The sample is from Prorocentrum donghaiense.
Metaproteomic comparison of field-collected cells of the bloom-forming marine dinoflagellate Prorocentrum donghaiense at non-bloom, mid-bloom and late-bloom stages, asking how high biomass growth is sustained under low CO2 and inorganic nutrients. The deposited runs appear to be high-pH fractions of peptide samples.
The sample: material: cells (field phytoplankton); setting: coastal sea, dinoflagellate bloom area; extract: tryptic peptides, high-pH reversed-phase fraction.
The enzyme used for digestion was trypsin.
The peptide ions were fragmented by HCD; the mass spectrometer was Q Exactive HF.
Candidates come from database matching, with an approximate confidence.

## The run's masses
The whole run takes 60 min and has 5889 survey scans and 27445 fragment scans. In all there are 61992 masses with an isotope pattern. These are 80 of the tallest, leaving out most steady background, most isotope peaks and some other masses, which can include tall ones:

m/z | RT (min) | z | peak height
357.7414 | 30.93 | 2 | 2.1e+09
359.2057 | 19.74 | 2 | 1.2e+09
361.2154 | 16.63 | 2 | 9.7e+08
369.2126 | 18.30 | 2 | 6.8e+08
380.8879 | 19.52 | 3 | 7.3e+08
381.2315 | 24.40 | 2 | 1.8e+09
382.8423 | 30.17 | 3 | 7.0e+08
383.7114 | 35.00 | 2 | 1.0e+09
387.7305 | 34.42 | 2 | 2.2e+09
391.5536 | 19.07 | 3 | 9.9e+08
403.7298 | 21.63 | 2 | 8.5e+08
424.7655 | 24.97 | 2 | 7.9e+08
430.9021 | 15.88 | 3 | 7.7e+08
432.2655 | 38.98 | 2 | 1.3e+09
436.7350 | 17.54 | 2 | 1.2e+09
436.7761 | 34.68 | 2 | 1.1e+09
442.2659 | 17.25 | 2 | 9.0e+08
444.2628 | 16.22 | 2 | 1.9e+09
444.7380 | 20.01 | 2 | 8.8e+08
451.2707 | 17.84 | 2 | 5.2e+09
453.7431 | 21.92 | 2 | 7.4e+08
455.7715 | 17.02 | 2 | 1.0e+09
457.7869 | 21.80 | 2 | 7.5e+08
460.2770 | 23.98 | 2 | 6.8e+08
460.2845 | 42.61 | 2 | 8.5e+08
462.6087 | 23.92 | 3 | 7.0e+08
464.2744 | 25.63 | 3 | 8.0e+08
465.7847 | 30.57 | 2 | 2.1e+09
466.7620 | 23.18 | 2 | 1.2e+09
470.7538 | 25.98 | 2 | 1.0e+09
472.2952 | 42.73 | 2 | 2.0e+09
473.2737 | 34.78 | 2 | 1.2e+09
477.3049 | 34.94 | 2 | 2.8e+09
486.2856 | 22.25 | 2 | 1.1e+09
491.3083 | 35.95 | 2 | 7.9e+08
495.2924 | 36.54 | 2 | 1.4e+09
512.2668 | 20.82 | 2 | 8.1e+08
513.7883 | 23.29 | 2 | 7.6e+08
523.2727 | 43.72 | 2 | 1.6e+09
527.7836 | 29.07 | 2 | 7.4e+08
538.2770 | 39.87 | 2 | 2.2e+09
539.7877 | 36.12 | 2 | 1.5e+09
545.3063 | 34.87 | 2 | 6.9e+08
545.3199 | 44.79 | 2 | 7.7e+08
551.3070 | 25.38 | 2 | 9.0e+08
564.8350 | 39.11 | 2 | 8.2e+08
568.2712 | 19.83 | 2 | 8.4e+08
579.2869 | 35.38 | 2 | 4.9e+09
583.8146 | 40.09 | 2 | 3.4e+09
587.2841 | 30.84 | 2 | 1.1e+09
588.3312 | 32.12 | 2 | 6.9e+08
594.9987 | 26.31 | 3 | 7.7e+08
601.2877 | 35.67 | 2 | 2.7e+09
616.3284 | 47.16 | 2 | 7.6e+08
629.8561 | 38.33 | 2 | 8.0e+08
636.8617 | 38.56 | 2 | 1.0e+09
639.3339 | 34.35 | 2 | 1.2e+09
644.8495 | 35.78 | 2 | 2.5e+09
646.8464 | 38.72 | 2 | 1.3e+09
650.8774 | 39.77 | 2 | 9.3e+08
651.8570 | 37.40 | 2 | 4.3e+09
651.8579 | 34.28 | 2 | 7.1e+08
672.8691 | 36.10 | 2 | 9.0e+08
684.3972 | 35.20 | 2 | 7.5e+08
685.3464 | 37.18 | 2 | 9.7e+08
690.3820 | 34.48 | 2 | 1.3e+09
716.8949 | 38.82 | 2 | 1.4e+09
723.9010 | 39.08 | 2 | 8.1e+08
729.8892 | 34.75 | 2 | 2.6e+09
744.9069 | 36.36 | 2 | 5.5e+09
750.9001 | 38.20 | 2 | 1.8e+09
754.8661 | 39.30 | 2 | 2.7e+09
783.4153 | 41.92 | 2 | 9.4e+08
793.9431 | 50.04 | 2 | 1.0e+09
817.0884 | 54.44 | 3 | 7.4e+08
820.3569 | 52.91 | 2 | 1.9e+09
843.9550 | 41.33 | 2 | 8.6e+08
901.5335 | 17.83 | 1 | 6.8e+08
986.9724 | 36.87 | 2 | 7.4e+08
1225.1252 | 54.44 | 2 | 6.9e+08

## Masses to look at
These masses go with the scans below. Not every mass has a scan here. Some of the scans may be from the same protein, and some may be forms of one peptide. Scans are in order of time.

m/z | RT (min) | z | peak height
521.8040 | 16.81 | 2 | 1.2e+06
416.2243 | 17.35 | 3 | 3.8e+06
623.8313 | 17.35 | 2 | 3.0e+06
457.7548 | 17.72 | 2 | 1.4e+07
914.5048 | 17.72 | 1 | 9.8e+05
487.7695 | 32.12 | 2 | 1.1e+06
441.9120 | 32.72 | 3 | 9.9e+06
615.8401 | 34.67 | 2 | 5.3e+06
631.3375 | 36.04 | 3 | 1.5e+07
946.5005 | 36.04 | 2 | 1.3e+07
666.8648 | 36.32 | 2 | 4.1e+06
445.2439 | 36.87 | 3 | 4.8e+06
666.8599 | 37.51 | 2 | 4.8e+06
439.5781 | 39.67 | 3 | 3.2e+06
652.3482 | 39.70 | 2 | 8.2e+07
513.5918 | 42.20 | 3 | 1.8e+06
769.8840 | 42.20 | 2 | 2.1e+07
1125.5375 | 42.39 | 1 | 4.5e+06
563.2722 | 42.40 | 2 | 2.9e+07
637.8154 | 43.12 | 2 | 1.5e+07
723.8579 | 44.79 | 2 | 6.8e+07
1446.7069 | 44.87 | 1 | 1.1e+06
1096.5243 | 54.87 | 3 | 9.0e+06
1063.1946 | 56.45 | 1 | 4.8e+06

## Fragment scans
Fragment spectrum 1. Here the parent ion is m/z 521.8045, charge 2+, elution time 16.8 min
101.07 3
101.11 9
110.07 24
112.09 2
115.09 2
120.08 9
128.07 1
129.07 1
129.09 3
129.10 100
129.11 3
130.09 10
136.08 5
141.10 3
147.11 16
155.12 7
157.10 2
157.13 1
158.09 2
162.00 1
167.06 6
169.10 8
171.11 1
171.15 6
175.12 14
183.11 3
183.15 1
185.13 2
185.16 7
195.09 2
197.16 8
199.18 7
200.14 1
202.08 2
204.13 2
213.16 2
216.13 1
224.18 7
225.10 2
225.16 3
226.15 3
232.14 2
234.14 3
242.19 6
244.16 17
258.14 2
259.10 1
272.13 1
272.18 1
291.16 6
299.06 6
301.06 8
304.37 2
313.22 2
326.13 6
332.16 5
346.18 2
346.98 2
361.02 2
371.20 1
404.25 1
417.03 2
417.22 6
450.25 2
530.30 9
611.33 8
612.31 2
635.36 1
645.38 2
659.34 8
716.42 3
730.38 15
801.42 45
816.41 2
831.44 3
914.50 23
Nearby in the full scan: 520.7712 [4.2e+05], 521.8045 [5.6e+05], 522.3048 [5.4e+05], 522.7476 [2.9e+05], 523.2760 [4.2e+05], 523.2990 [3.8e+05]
Putative IDs:
- KLAAEIANGR [99%]
Source protein: Uncharacterized protein (PCOR1329_LOCUS16203, A0ABN9QZ43, Prorocentrum cordatum)
Matched peaks:
175.12 y1+
232.14 y2+
346.18 y3+
417.22 y4+
530.30 y5+
659.34 y6+
730.38 y7+
801.42 y8+
914.50 y9+
242.19 b2+
313.22 b3+
158.09 y1-NH3+
224.18 b2-H2O+
225.16 b2-NH3+
101.11 a1+
272.13 int(AAE)
112.09 imm. R-NH3

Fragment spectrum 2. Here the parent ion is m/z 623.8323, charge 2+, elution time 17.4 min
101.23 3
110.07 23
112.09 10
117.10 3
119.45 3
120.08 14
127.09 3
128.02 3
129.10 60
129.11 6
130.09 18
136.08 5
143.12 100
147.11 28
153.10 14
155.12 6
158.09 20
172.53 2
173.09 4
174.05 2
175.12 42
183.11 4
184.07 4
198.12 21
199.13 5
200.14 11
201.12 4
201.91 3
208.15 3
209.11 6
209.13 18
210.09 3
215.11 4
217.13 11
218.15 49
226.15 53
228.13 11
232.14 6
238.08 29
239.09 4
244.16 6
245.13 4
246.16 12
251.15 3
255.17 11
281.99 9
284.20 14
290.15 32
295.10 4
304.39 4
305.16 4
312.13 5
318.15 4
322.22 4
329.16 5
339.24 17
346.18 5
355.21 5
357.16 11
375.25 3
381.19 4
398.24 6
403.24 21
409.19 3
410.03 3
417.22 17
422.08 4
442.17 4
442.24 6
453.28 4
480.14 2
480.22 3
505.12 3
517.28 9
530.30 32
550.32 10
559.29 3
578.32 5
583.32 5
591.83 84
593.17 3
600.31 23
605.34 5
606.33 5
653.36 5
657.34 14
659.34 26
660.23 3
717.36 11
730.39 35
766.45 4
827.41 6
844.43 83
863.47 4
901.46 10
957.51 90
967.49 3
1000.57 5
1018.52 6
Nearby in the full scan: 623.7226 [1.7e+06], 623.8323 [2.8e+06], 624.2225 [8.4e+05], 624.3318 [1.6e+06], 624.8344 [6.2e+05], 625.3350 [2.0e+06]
Putative IDs:
- M[Oxidation]K[Methyl]LNAELANGR [90%]
Source protein: Uncharacterized protein (PCOR1329_LOCUS16203, A0ABN9QZ43, Prorocentrum cordatum)
Matched peaks:
175.12 y1+
232.14 y2+
346.18 y3+
417.22 y4+
530.30 y5+
659.34 y6+
730.39 y7+
844.43 y8+
957.51 y9+
550.32 y10++
290.15 b2+
403.24 b3+
517.28 b4+
717.36 b6+
158.09 y1-NH3+
215.11 y2-NH3+
329.16 y3-NH3+
827.41 y8-NH3+
226.15 b2-CH4SO+
339.24 b3-CH4SO+
453.28 b4-CH4SO+
653.36 b6-CH4SO+
766.45 b7-CH4SO+
442.24 b8-H2O++
375.25 a3+
591.83 p-CH4SO++
112.09 imm. R-NH3
129.11 imm. R

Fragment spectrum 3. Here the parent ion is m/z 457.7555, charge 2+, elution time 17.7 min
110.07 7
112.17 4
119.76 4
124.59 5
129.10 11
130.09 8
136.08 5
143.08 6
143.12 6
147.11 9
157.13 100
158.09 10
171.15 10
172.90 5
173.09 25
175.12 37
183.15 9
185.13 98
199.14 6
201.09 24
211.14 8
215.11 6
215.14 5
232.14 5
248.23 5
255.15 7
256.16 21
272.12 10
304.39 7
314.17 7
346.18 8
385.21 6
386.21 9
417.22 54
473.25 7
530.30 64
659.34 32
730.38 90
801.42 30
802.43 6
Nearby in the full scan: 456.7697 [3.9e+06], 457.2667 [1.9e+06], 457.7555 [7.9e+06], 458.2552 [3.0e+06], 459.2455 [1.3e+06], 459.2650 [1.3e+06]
Relative to scan 1, this peptide measures about 128.10 Da lighter. The peaks in common include scan 1's y1+, y2+, y3+, y4+, y5+, y6+, y7+ and y8+. Moved by the same mass: that scan's b3+ to 185.13 (b2+ here).
Putative IDs:
- LAAEIANGR [99%]
Source protein: Uncharacterized protein (PCOR1329_LOCUS16203, A0ABN9QZ43, Prorocentrum cordatum)
Matched peaks:
175.12 y1+
232.14 y2+
346.18 y3+
417.22 y4+
530.30 y5+
659.34 y6+
730.38 y7+
801.42 y8+
185.13 b2+
256.16 b3+
385.21 b4+
158.09 y1-NH3+
215.11 y2-NH3+
157.13 a2+
143.08 int(AA)
173.09 int(AE-CO)
201.09 int(AE)
272.12 int(AAE)
314.17 int(AEI)

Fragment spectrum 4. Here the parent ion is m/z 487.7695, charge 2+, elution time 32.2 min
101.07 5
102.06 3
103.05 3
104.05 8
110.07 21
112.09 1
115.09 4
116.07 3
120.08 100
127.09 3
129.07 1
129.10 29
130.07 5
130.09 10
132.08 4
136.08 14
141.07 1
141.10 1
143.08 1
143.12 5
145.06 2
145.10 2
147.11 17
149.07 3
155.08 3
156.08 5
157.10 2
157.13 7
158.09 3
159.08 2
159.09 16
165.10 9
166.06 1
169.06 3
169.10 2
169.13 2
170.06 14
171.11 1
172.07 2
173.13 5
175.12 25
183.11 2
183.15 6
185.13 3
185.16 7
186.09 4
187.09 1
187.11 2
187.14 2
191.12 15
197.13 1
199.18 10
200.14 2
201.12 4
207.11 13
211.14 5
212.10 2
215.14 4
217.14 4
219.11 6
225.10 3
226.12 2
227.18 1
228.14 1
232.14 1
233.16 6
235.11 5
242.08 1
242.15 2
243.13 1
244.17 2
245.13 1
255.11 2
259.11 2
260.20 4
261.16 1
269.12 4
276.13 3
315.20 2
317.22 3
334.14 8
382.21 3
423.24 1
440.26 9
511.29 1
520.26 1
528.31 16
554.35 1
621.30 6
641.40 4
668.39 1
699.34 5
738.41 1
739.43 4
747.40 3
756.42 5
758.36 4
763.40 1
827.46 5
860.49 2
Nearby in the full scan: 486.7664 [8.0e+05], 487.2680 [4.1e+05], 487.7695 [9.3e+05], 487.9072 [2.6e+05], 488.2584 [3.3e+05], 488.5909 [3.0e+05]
Putative IDs:
- FADIPNGLK [99%]
Source protein: Uncharacterized protein (PCOR1329_LOCUS16203, A0ABN9QZ43, Prorocentrum cordatum)
Matched peaks:
147.11 y1+
260.20 y2+
317.22 y3+
528.31 y5+
641.40 y6+
756.42 y7+
827.46 y8+
219.11 b2+
334.14 b3+
129.10 y1-H2O+
130.09 y1-NH3+
511.29 y5-NH3+
738.41 y7-H2O+
191.12 a2+
269.12 int(PNG)
382.21 int(IPNG)
120.08 imm. F

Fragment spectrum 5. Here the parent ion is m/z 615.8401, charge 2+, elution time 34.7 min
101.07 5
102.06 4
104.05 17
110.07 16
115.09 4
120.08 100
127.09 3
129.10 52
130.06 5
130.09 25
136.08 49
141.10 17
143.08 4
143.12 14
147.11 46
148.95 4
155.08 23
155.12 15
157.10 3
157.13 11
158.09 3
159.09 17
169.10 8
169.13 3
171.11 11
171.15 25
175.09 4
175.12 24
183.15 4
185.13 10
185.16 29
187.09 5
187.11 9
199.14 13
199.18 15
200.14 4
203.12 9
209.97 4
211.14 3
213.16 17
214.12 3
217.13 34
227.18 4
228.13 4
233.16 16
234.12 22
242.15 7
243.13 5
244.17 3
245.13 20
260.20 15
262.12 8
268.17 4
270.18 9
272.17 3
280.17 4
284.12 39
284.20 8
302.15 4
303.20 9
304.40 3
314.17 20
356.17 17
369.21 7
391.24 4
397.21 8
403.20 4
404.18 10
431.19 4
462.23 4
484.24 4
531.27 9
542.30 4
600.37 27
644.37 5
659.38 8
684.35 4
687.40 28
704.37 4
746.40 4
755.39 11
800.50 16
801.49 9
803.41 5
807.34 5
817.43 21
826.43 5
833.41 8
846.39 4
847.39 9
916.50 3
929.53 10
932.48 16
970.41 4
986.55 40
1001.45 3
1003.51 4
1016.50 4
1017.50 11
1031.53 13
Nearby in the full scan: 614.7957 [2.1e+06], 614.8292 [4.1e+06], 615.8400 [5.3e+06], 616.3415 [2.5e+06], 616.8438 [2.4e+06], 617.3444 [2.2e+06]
Putative IDs:
- FPGEISPSLGVK [50%]
- FPGELSPSLGVK [50%]
These differ only by I and L, which have the same mass.
Source protein: Uncharacterized protein (PCOR1329_LOCUS16203, A0ABN9QZ43, Prorocentrum cordatum)
Matched peaks under the best match:
147.11 y1+
303.20 y3+
600.37 y6+
687.40 y7+
929.53 y9+
986.55 y10+
542.30 y11++
245.13 b2+
302.15 b3+
431.19 b4+
129.10 y1-H2O+
130.09 y1-NH3+
217.13 a2+
403.20 a4+
270.18 int(LGV)
284.12 int(PGE)
484.24 int(PGEIS)
102.06 imm. E
120.08 imm. F

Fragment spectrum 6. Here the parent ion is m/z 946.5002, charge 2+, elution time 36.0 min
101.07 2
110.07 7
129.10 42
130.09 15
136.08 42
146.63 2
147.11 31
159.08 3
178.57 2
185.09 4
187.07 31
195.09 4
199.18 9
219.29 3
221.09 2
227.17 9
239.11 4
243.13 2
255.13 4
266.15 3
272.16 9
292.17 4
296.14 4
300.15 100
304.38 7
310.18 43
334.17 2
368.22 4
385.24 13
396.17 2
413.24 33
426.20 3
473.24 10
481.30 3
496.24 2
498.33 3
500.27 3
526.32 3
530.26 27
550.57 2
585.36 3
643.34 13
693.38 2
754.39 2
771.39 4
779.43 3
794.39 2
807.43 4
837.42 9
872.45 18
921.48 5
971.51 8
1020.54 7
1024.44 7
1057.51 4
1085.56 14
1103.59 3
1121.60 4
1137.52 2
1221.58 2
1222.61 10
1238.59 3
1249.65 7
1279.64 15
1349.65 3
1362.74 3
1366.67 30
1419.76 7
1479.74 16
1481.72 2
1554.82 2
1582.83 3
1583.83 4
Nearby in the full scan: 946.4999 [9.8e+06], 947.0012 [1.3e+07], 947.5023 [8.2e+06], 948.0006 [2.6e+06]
Putative IDs:
- GELLLSGHNVTQLGYYK [99%]
Source protein: RING-type domain-containing protein (PCOR1329_LOCUS25592, A0ABN9S5B4, Prorocentrum cordatum)
Matched peaks:
147.11 y1+
310.18 y2+
473.24 y3+
530.26 y4+
643.34 y5+
872.45 y7+
971.51 y8+
1085.56 y9+
1222.61 y10+
1279.64 y11+
1366.67 y12+
187.07 b2+
300.15 b3+
413.24 b4+
526.32 b5+
807.43 b8+
921.48 b9+
1020.54 b10+
1121.60 b11+
1249.65 b12+
1362.74 b13+
1419.76 b14+
1582.83 b15+
129.10 y1-H2O+
130.09 y1-NH3+
292.17 y2-H2O+
1349.65 y12-NH3+
1103.59 b11-H2O+
159.08 a2+
272.16 a3+
385.24 a4+
498.33 a5+
1554.82 a15+
195.09 int(GH)
199.18 int(LL-CO)
221.09 int(GY)
227.17 int(LL)
243.13 int(EL)
396.17 int(SGHN)
101.07 imm. Q
110.07 imm. H
136.08 imm. Y
1583.83 b15+ iso1

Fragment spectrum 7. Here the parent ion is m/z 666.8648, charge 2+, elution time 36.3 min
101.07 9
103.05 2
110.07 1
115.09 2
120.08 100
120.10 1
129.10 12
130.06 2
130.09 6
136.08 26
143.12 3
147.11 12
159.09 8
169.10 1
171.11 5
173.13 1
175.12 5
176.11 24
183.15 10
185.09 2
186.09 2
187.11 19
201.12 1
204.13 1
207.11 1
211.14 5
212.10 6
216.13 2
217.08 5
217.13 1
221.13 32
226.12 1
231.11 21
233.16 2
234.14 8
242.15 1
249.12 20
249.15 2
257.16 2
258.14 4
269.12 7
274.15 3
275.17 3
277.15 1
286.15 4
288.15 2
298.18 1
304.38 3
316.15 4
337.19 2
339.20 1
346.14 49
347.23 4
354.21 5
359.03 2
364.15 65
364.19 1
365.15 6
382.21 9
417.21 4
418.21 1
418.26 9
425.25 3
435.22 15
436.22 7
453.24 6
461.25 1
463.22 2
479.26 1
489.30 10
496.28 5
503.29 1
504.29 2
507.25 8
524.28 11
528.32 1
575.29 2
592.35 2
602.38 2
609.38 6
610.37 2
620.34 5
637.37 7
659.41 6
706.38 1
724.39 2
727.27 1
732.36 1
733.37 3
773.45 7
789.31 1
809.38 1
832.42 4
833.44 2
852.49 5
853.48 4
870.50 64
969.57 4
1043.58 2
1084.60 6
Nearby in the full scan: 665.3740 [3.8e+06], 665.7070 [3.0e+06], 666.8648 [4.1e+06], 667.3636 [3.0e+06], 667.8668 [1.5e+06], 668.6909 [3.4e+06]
Putative IDs:
- YADIPNGLAALSK [50%]
- YADIPNGLAAISK [50%]
These differ only by I and L, which have the same mass.
Source protein: Uncharacterized protein (PCOR1329_LOCUS16203, A0ABN9QZ43, Prorocentrum cordatum)
Matched peaks under the best match:
147.11 y1+
234.14 y2+
347.23 y3+
418.26 y4+
489.30 y5+
602.38 y6+
659.41 y7+
773.45 y8+
870.50 y9+
463.22 b4+
129.10 y1-H2O+
130.09 y1-NH3+
216.13 y2-H2O+
852.49 y9-H2O+
853.48 y9-NH3+
207.11 a2+
435.22 a4+
242.15 int(GLA)
269.12 int(PNG)
382.21 int(IPNG)
453.24 int(PNGLA)
524.28 int(PNGLAA)
136.08 imm. Y

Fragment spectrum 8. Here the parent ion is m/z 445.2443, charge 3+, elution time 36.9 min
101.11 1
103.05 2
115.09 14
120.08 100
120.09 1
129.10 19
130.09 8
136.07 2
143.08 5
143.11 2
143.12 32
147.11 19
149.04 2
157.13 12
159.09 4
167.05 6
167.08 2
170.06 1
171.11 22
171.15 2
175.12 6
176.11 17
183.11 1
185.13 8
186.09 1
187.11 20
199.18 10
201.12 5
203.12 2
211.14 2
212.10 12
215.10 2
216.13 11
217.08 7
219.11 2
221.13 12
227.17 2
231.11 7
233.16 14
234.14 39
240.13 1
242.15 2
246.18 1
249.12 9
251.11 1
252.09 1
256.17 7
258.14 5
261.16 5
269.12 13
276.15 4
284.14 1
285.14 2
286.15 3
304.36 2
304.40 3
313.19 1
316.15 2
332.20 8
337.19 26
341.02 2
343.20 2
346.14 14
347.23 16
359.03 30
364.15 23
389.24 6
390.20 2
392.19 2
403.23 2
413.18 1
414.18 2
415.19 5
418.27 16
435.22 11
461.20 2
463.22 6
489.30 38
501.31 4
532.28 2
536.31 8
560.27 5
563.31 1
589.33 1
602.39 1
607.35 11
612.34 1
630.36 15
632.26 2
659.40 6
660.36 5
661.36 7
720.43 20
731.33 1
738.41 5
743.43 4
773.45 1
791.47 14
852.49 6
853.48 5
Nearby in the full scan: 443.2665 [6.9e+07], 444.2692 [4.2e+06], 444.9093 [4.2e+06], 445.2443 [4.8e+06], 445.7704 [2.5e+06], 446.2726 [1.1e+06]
Putative IDs:
- YADIPNGLAALSK isolated at M+1 [50%]
- YADIPNGLAAISK isolated at M+1 [50%]
These differ only by I and L, which have the same mass.
Source protein: Uncharacterized protein (PCOR1329_LOCUS16203, A0ABN9QZ43, Prorocentrum cordatum)
Matched peaks under the best match:
147.11 y1+
234.14 y2+
347.23 y3+
418.27 y4+
489.30 y5+
602.39 y6+
659.40 y7+
773.45 y8+
463.22 b4+
560.27 b5+
731.33 b7+
129.10 y1-H2O+
130.09 y1-NH3+
216.13 y2-H2O+
201.12 y4-NH3++
852.49 y9-H2O+
853.48 y9-NH3+
435.22 a4+
532.28 a5+
242.15 int(GLA)
256.17 int(LAA)
269.12 int(PNG)
313.19 int(GLAA)
343.20 int(AALS)
101.11 imm. K
136.07 imm. Y

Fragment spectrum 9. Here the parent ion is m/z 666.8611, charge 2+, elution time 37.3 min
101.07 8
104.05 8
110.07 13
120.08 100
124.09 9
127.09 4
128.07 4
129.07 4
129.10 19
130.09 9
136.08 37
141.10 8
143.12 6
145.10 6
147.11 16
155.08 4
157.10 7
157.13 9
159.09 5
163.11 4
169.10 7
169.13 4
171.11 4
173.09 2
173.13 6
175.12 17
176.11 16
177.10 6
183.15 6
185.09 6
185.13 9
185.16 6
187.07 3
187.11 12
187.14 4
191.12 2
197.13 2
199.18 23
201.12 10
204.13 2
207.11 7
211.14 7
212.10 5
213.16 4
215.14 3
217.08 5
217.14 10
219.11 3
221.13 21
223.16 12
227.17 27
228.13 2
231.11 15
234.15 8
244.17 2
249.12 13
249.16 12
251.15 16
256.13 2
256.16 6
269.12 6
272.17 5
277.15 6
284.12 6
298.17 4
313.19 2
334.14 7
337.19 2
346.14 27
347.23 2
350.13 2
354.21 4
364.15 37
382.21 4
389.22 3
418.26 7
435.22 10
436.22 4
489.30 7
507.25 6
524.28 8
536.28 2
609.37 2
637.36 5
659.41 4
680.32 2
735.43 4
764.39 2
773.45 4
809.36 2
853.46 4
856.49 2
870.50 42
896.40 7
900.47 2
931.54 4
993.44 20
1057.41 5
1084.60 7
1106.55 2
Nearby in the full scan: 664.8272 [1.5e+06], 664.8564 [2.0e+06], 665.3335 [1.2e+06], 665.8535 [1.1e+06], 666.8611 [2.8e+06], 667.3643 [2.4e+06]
Putative IDs:
- YADIPNGLAALSK [50%]
- YADIPNGLAAISK [50%]
These differ only by I and L, which have the same mass.
Source protein: Uncharacterized protein (PCOR1329_LOCUS16203, A0ABN9QZ43, Prorocentrum cordatum)
Matched peaks under the best match:
147.11 y1+
234.15 y2+
347.23 y3+
418.26 y4+
489.30 y5+
659.41 y7+
773.45 y8+
870.50 y9+
350.13 b3+
129.10 y1-H2O+
130.09 y1-NH3+
207.11 a2+
136.08 imm. Y

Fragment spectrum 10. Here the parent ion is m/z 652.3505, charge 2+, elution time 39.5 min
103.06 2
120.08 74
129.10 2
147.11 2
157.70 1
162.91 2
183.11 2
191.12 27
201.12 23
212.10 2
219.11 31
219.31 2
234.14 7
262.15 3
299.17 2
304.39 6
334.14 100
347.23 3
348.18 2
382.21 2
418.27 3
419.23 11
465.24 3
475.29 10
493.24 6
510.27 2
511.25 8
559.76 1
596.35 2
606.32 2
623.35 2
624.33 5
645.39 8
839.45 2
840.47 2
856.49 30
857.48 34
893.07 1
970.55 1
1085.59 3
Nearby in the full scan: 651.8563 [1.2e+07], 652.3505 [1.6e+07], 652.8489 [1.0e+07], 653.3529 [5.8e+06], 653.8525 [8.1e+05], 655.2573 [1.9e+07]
Putative IDs:
- FADIPN[Deamidated]GLGAISK [95%]
Source protein: Uncharacterized protein (PCOR1329_LOCUS16203, A0ABN9QZ43, Prorocentrum cordatum)
Matched peaks:
147.11 y1+
234.14 y2+
347.23 y3+
418.27 y4+
475.29 y5+
645.39 y7+
857.48 y9+
970.55 y10+
1085.59 y11+
219.11 b2+
334.14 b3+
129.10 y1-H2O+
839.45 y9-H2O+
191.12 a2+
183.11 int(IS-H2O)
201.12 int(IS)
299.17 int(GLGA)
511.25 int(PN[Deamidated]GLGA)
120.08 imm. F

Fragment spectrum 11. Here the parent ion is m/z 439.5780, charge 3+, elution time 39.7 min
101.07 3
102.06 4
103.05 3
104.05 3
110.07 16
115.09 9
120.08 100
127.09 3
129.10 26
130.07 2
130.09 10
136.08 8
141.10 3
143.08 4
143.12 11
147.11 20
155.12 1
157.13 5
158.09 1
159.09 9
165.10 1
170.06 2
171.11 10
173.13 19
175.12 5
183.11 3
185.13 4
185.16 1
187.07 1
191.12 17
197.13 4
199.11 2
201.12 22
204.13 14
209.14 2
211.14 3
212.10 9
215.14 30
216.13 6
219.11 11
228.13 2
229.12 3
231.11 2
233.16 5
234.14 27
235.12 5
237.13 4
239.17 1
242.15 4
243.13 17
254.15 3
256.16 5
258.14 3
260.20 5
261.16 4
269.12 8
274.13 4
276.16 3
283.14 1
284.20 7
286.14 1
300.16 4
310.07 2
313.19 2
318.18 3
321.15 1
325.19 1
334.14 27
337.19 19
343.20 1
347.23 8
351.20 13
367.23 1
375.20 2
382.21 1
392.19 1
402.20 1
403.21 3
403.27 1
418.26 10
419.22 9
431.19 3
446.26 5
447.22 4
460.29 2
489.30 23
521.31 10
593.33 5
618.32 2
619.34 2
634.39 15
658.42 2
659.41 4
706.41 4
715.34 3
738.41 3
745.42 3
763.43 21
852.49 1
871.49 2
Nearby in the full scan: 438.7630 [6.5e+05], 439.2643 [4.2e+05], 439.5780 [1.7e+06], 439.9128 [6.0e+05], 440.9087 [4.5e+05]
Putative IDs:
- FADIPNGLAAISK [50%]
- FADIPNGLAALSK [50%]
These differ only by I and L, which have the same mass.
Source protein: Uncharacterized protein (PCOR1329_LOCUS16203, A0ABN9QZ43, Prorocentrum cordatum)
Matched peaks under the best match:
147.11 y1+
234.14 y2+
347.23 y3+
418.26 y4+
489.30 y5+
659.41 y7+
219.11 b2+
334.14 b3+
447.22 b4+
715.34 b7+
129.10 y1-H2O+
130.09 y1-NH3+
216.13 y2-H2O+
201.12 y4-NH3++
852.49 y9-H2O+
191.12 a2+
242.15 int(GLA)
256.16 int(LAA)
269.12 int(PNG)
300.16 int(ADI)
313.19 int(GLAA)
325.19 int(IPN)
343.20 int(AAIS)
382.21 int(IPNG)
120.08 imm. F

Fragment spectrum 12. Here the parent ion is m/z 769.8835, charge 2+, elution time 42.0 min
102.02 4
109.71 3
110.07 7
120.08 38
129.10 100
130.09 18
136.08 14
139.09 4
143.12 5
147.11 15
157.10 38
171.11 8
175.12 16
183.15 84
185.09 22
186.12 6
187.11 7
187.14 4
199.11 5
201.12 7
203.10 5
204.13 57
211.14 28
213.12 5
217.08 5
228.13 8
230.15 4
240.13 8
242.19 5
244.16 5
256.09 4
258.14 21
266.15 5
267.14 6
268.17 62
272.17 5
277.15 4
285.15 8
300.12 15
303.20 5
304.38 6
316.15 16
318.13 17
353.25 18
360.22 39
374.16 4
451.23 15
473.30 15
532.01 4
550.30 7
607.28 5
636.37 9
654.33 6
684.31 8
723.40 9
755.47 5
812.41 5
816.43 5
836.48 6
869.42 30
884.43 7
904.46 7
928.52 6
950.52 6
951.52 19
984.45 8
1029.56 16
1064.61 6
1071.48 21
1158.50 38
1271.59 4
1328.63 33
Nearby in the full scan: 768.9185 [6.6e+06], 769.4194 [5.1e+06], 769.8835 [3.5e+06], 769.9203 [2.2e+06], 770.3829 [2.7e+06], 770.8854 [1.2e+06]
Putative IDs:
- PLGLSSDGSAFNFAR [99%]
Source protein: Uncharacterized protein (PCOR1329_LOCUS16203, A0ABN9QZ43, Prorocentrum cordatum)
Matched peaks:
175.12 y1+
654.33 y5+
812.41 y7+
869.42 y8+
984.45 y9+
1071.48 y10+
1158.50 y11+
1271.59 y12+
1328.63 y13+
211.14 b2+
268.17 b3+
183.15 a2+
240.13 int(GLS-H2O)
258.14 int(GLS)
120.08 imm. F

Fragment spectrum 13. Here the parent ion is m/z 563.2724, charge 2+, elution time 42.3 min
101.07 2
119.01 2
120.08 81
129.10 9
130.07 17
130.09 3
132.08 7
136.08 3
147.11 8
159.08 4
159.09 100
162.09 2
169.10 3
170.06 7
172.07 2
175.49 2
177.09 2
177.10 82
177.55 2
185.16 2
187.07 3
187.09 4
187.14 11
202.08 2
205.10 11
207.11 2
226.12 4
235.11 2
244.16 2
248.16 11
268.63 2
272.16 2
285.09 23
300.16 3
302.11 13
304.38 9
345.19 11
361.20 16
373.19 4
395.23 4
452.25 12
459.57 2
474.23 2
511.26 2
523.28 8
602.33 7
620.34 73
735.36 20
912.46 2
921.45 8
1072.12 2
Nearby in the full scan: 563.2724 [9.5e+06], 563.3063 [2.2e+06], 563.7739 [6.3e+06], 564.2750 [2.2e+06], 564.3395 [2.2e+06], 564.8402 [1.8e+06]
Putative IDs:
- GFWDPAGFTK [99%]
Source protein: Uncharacterized protein (PCOR1329_LOCUS16203, A0ABN9QZ43, Prorocentrum cordatum)
Matched peaks:
147.11 y1+
248.16 y2+
395.23 y3+
452.25 y4+
523.28 y5+
620.34 y6+
735.36 y7+
921.45 y8+
205.10 b2+
129.10 y1-H2O+
130.09 y1-NH3+
602.33 y6-H2O+
187.09 b2-H2O+
177.10 a2+
169.10 int(PA)
226.12 int(PAG)
302.11 int(WD)
373.19 int(PAGF)
474.23 int(PAGFT)
120.08 imm. F
159.09 imm. W

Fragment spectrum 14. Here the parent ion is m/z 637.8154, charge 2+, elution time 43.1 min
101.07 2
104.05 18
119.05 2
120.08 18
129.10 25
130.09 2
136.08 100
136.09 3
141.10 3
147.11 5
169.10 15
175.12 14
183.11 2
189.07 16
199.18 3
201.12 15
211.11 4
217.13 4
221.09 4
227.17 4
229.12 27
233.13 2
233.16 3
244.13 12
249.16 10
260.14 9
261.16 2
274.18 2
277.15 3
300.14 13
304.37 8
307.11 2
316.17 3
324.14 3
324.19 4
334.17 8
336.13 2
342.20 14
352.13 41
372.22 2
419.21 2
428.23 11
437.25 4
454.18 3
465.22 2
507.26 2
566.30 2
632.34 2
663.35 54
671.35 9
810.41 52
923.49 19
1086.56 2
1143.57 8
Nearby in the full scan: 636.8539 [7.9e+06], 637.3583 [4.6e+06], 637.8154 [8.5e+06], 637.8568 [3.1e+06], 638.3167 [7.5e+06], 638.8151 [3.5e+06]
Putative IDs:
- MGYIFPEYVR [99%]
Source protein: Uncharacterized protein (PCOR1329_LOCUS16203, A0ABN9QZ43, Prorocentrum cordatum)
Matched peaks:
175.12 y1+
274.18 y2+
437.25 y3+
566.30 y4+
663.35 y5+
810.41 y6+
923.49 y7+
1086.56 y8+
1143.57 y9+
189.07 b2+
352.13 b3+
465.22 b4+
324.14 a3+
221.09 int(GY)
249.16 int(YI-CO)
277.15 int(YI)
334.17 int(GYI)
104.05 imm. M
120.08 imm. F
136.08 imm. Y

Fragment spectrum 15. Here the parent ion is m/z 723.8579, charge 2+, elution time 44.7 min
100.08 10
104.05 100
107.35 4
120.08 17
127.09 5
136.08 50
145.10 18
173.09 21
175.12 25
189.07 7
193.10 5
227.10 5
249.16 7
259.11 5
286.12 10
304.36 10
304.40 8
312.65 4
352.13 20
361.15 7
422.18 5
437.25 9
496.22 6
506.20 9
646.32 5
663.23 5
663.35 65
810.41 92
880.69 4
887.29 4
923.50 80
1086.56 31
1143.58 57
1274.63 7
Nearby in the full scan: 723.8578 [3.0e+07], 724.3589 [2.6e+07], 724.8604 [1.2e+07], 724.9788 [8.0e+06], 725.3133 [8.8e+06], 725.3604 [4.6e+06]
Compared with scan 14, the neutral mass is about 172.09 Da heavier. Recurring here: that scan's y1+, y3+, y5+, y6+, y7+, y8+ and y9+. Shifted by that mass: scan 14's b2+ to 361.15 (b4+ here).
Putative IDs:
- ATMGYIFPEYVR [99%]
Source protein: Uncharacterized protein (PCOR1329_LOCUS16203, A0ABN9QZ43, Prorocentrum cordatum)
Matched peaks:
175.12 y1+
437.25 y3+
663.35 y5+
810.41 y6+
923.50 y7+
1086.56 y8+
1143.58 y9+
1274.63 y10+
173.09 b2+
361.15 b4+
646.32 y5-NH3+
286.12 b3-H2O+
506.20 b5-H2O+
145.10 a2+
189.07 int(MG)
227.10 int(PE)
352.13 int(MGY)
104.05 imm. M
120.08 imm. F
136.08 imm. Y

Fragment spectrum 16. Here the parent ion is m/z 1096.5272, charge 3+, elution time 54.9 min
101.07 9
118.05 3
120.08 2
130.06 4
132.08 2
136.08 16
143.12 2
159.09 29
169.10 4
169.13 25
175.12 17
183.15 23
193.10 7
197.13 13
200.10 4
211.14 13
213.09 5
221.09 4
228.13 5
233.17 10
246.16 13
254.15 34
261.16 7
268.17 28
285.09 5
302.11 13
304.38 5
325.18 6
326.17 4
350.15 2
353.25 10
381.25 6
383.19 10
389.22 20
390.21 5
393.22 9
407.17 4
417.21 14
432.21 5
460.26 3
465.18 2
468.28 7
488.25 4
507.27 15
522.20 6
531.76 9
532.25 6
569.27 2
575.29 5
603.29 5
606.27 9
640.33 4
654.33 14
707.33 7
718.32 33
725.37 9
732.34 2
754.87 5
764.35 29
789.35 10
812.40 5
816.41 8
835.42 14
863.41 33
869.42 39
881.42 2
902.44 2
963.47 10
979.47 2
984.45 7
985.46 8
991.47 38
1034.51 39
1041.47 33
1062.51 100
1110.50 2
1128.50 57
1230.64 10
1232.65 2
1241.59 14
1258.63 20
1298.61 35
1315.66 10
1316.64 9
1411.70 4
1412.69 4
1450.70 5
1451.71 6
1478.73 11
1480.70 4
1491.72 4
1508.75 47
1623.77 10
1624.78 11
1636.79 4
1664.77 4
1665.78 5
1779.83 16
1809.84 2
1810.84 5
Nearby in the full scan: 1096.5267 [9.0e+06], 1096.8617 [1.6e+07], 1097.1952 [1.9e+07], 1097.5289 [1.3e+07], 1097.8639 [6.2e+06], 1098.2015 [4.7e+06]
Putative IDs:
- AFESETGVQPPVGFWDPLGLSSDGSAFNFAR isolated at M+2 [90%]
Source protein: Uncharacterized protein (PCOR1329_LOCUS16203, A0ABN9QZ43, Prorocentrum cordatum)
Matched peaks:
175.12 y1+
246.16 y2+
393.22 y3+
507.27 y4+
654.33 y5+
725.37 y6+
812.40 y7+
869.42 y8+
984.45 y9+
985.46 y18-NH3++
101.07 imm. Q
120.08 imm. F
159.09 imm. W

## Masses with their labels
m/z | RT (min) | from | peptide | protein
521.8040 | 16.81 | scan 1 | KLAAEIANGR | Uncharacterized protein (A0ABN9QZ43)
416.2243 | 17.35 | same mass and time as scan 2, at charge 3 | M[Oxidation]K[Methyl]LNAELANGR | Uncharacterized protein (A0ABN9QZ43)
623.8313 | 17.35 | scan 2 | M[Oxidation]K[Methyl]LNAELANGR | Uncharacterized protein (A0ABN9QZ43)
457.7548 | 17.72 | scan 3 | LAAEIANGR | Uncharacterized protein (A0ABN9QZ43)
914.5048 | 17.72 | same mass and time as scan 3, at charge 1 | LAAEIANGR | Uncharacterized protein (A0ABN9QZ43)
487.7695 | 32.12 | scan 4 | FADIPNGLK | Uncharacterized protein (A0ABN9QZ43)
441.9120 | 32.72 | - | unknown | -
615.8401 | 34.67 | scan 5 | FPGEISPSLGVK (I or L uncertain) | Uncharacterized protein (A0ABN9QZ43)
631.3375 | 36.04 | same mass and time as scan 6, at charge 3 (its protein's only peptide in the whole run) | GELLLSGHNVTQLGYYK | RING-type domain-containing protein (A0ABN9S5B4) (rests on one peptide)
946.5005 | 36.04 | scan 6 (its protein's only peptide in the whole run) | GELLLSGHNVTQLGYYK | RING-type domain-containing protein (A0ABN9S5B4) (rests on one peptide)
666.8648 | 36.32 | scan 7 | YADIPNGLAALSK (I or L uncertain) | Uncharacterized protein (A0ABN9QZ43)
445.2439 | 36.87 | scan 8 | YADIPNGLAALSK isolated at M+1 (I or L uncertain) | Uncharacterized protein (A0ABN9QZ43)
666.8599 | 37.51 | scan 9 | YADIPNGLAALSK (I or L uncertain) | Uncharacterized protein (A0ABN9QZ43)
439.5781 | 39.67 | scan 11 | FADIPNGLAAISK (I or L uncertain) | Uncharacterized protein (A0ABN9QZ43)
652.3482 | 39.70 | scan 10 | FADIPN[Deamidated]GLGAISK | Uncharacterized protein (A0ABN9QZ43)
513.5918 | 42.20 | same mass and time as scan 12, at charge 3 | PLGLSSDGSAFNFAR | Uncharacterized protein (A0ABN9QZ43)
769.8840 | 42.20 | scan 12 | PLGLSSDGSAFNFAR | Uncharacterized protein (A0ABN9QZ43)
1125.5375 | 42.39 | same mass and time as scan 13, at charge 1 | GFWDPAGFTK | Uncharacterized protein (A0ABN9QZ43)
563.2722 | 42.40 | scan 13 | GFWDPAGFTK | Uncharacterized protein (A0ABN9QZ43)
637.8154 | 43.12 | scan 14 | MGYIFPEYVR | Uncharacterized protein (A0ABN9QZ43)
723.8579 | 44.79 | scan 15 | ATMGYIFPEYVR | Uncharacterized protein (A0ABN9QZ43)
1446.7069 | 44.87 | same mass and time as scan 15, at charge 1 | ATMGYIFPEYVR | Uncharacterized protein (A0ABN9QZ43)
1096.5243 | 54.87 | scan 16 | AFESETGVQPPVGFWDPLGLSSDGSAFNFAR isolated at M+2 | Uncharacterized protein (A0ABN9QZ43)
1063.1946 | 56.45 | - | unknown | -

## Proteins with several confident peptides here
- Scans 1, 2, 3, 4, 5, 7, 8, 9, 10, 11, 12, 13, 14, 15 and 16: 13 peptides of Uncharacterized protein (PCOR1329_LOCUS16203, A0ABN9QZ43, Prorocentrum cordatum). These scans cover residues 172-184, 233-242, 506-530, 694-706, 811-820, 1025-1036, 1398-1406, 1501-1531 and 1639-1649 of its 1681 residues.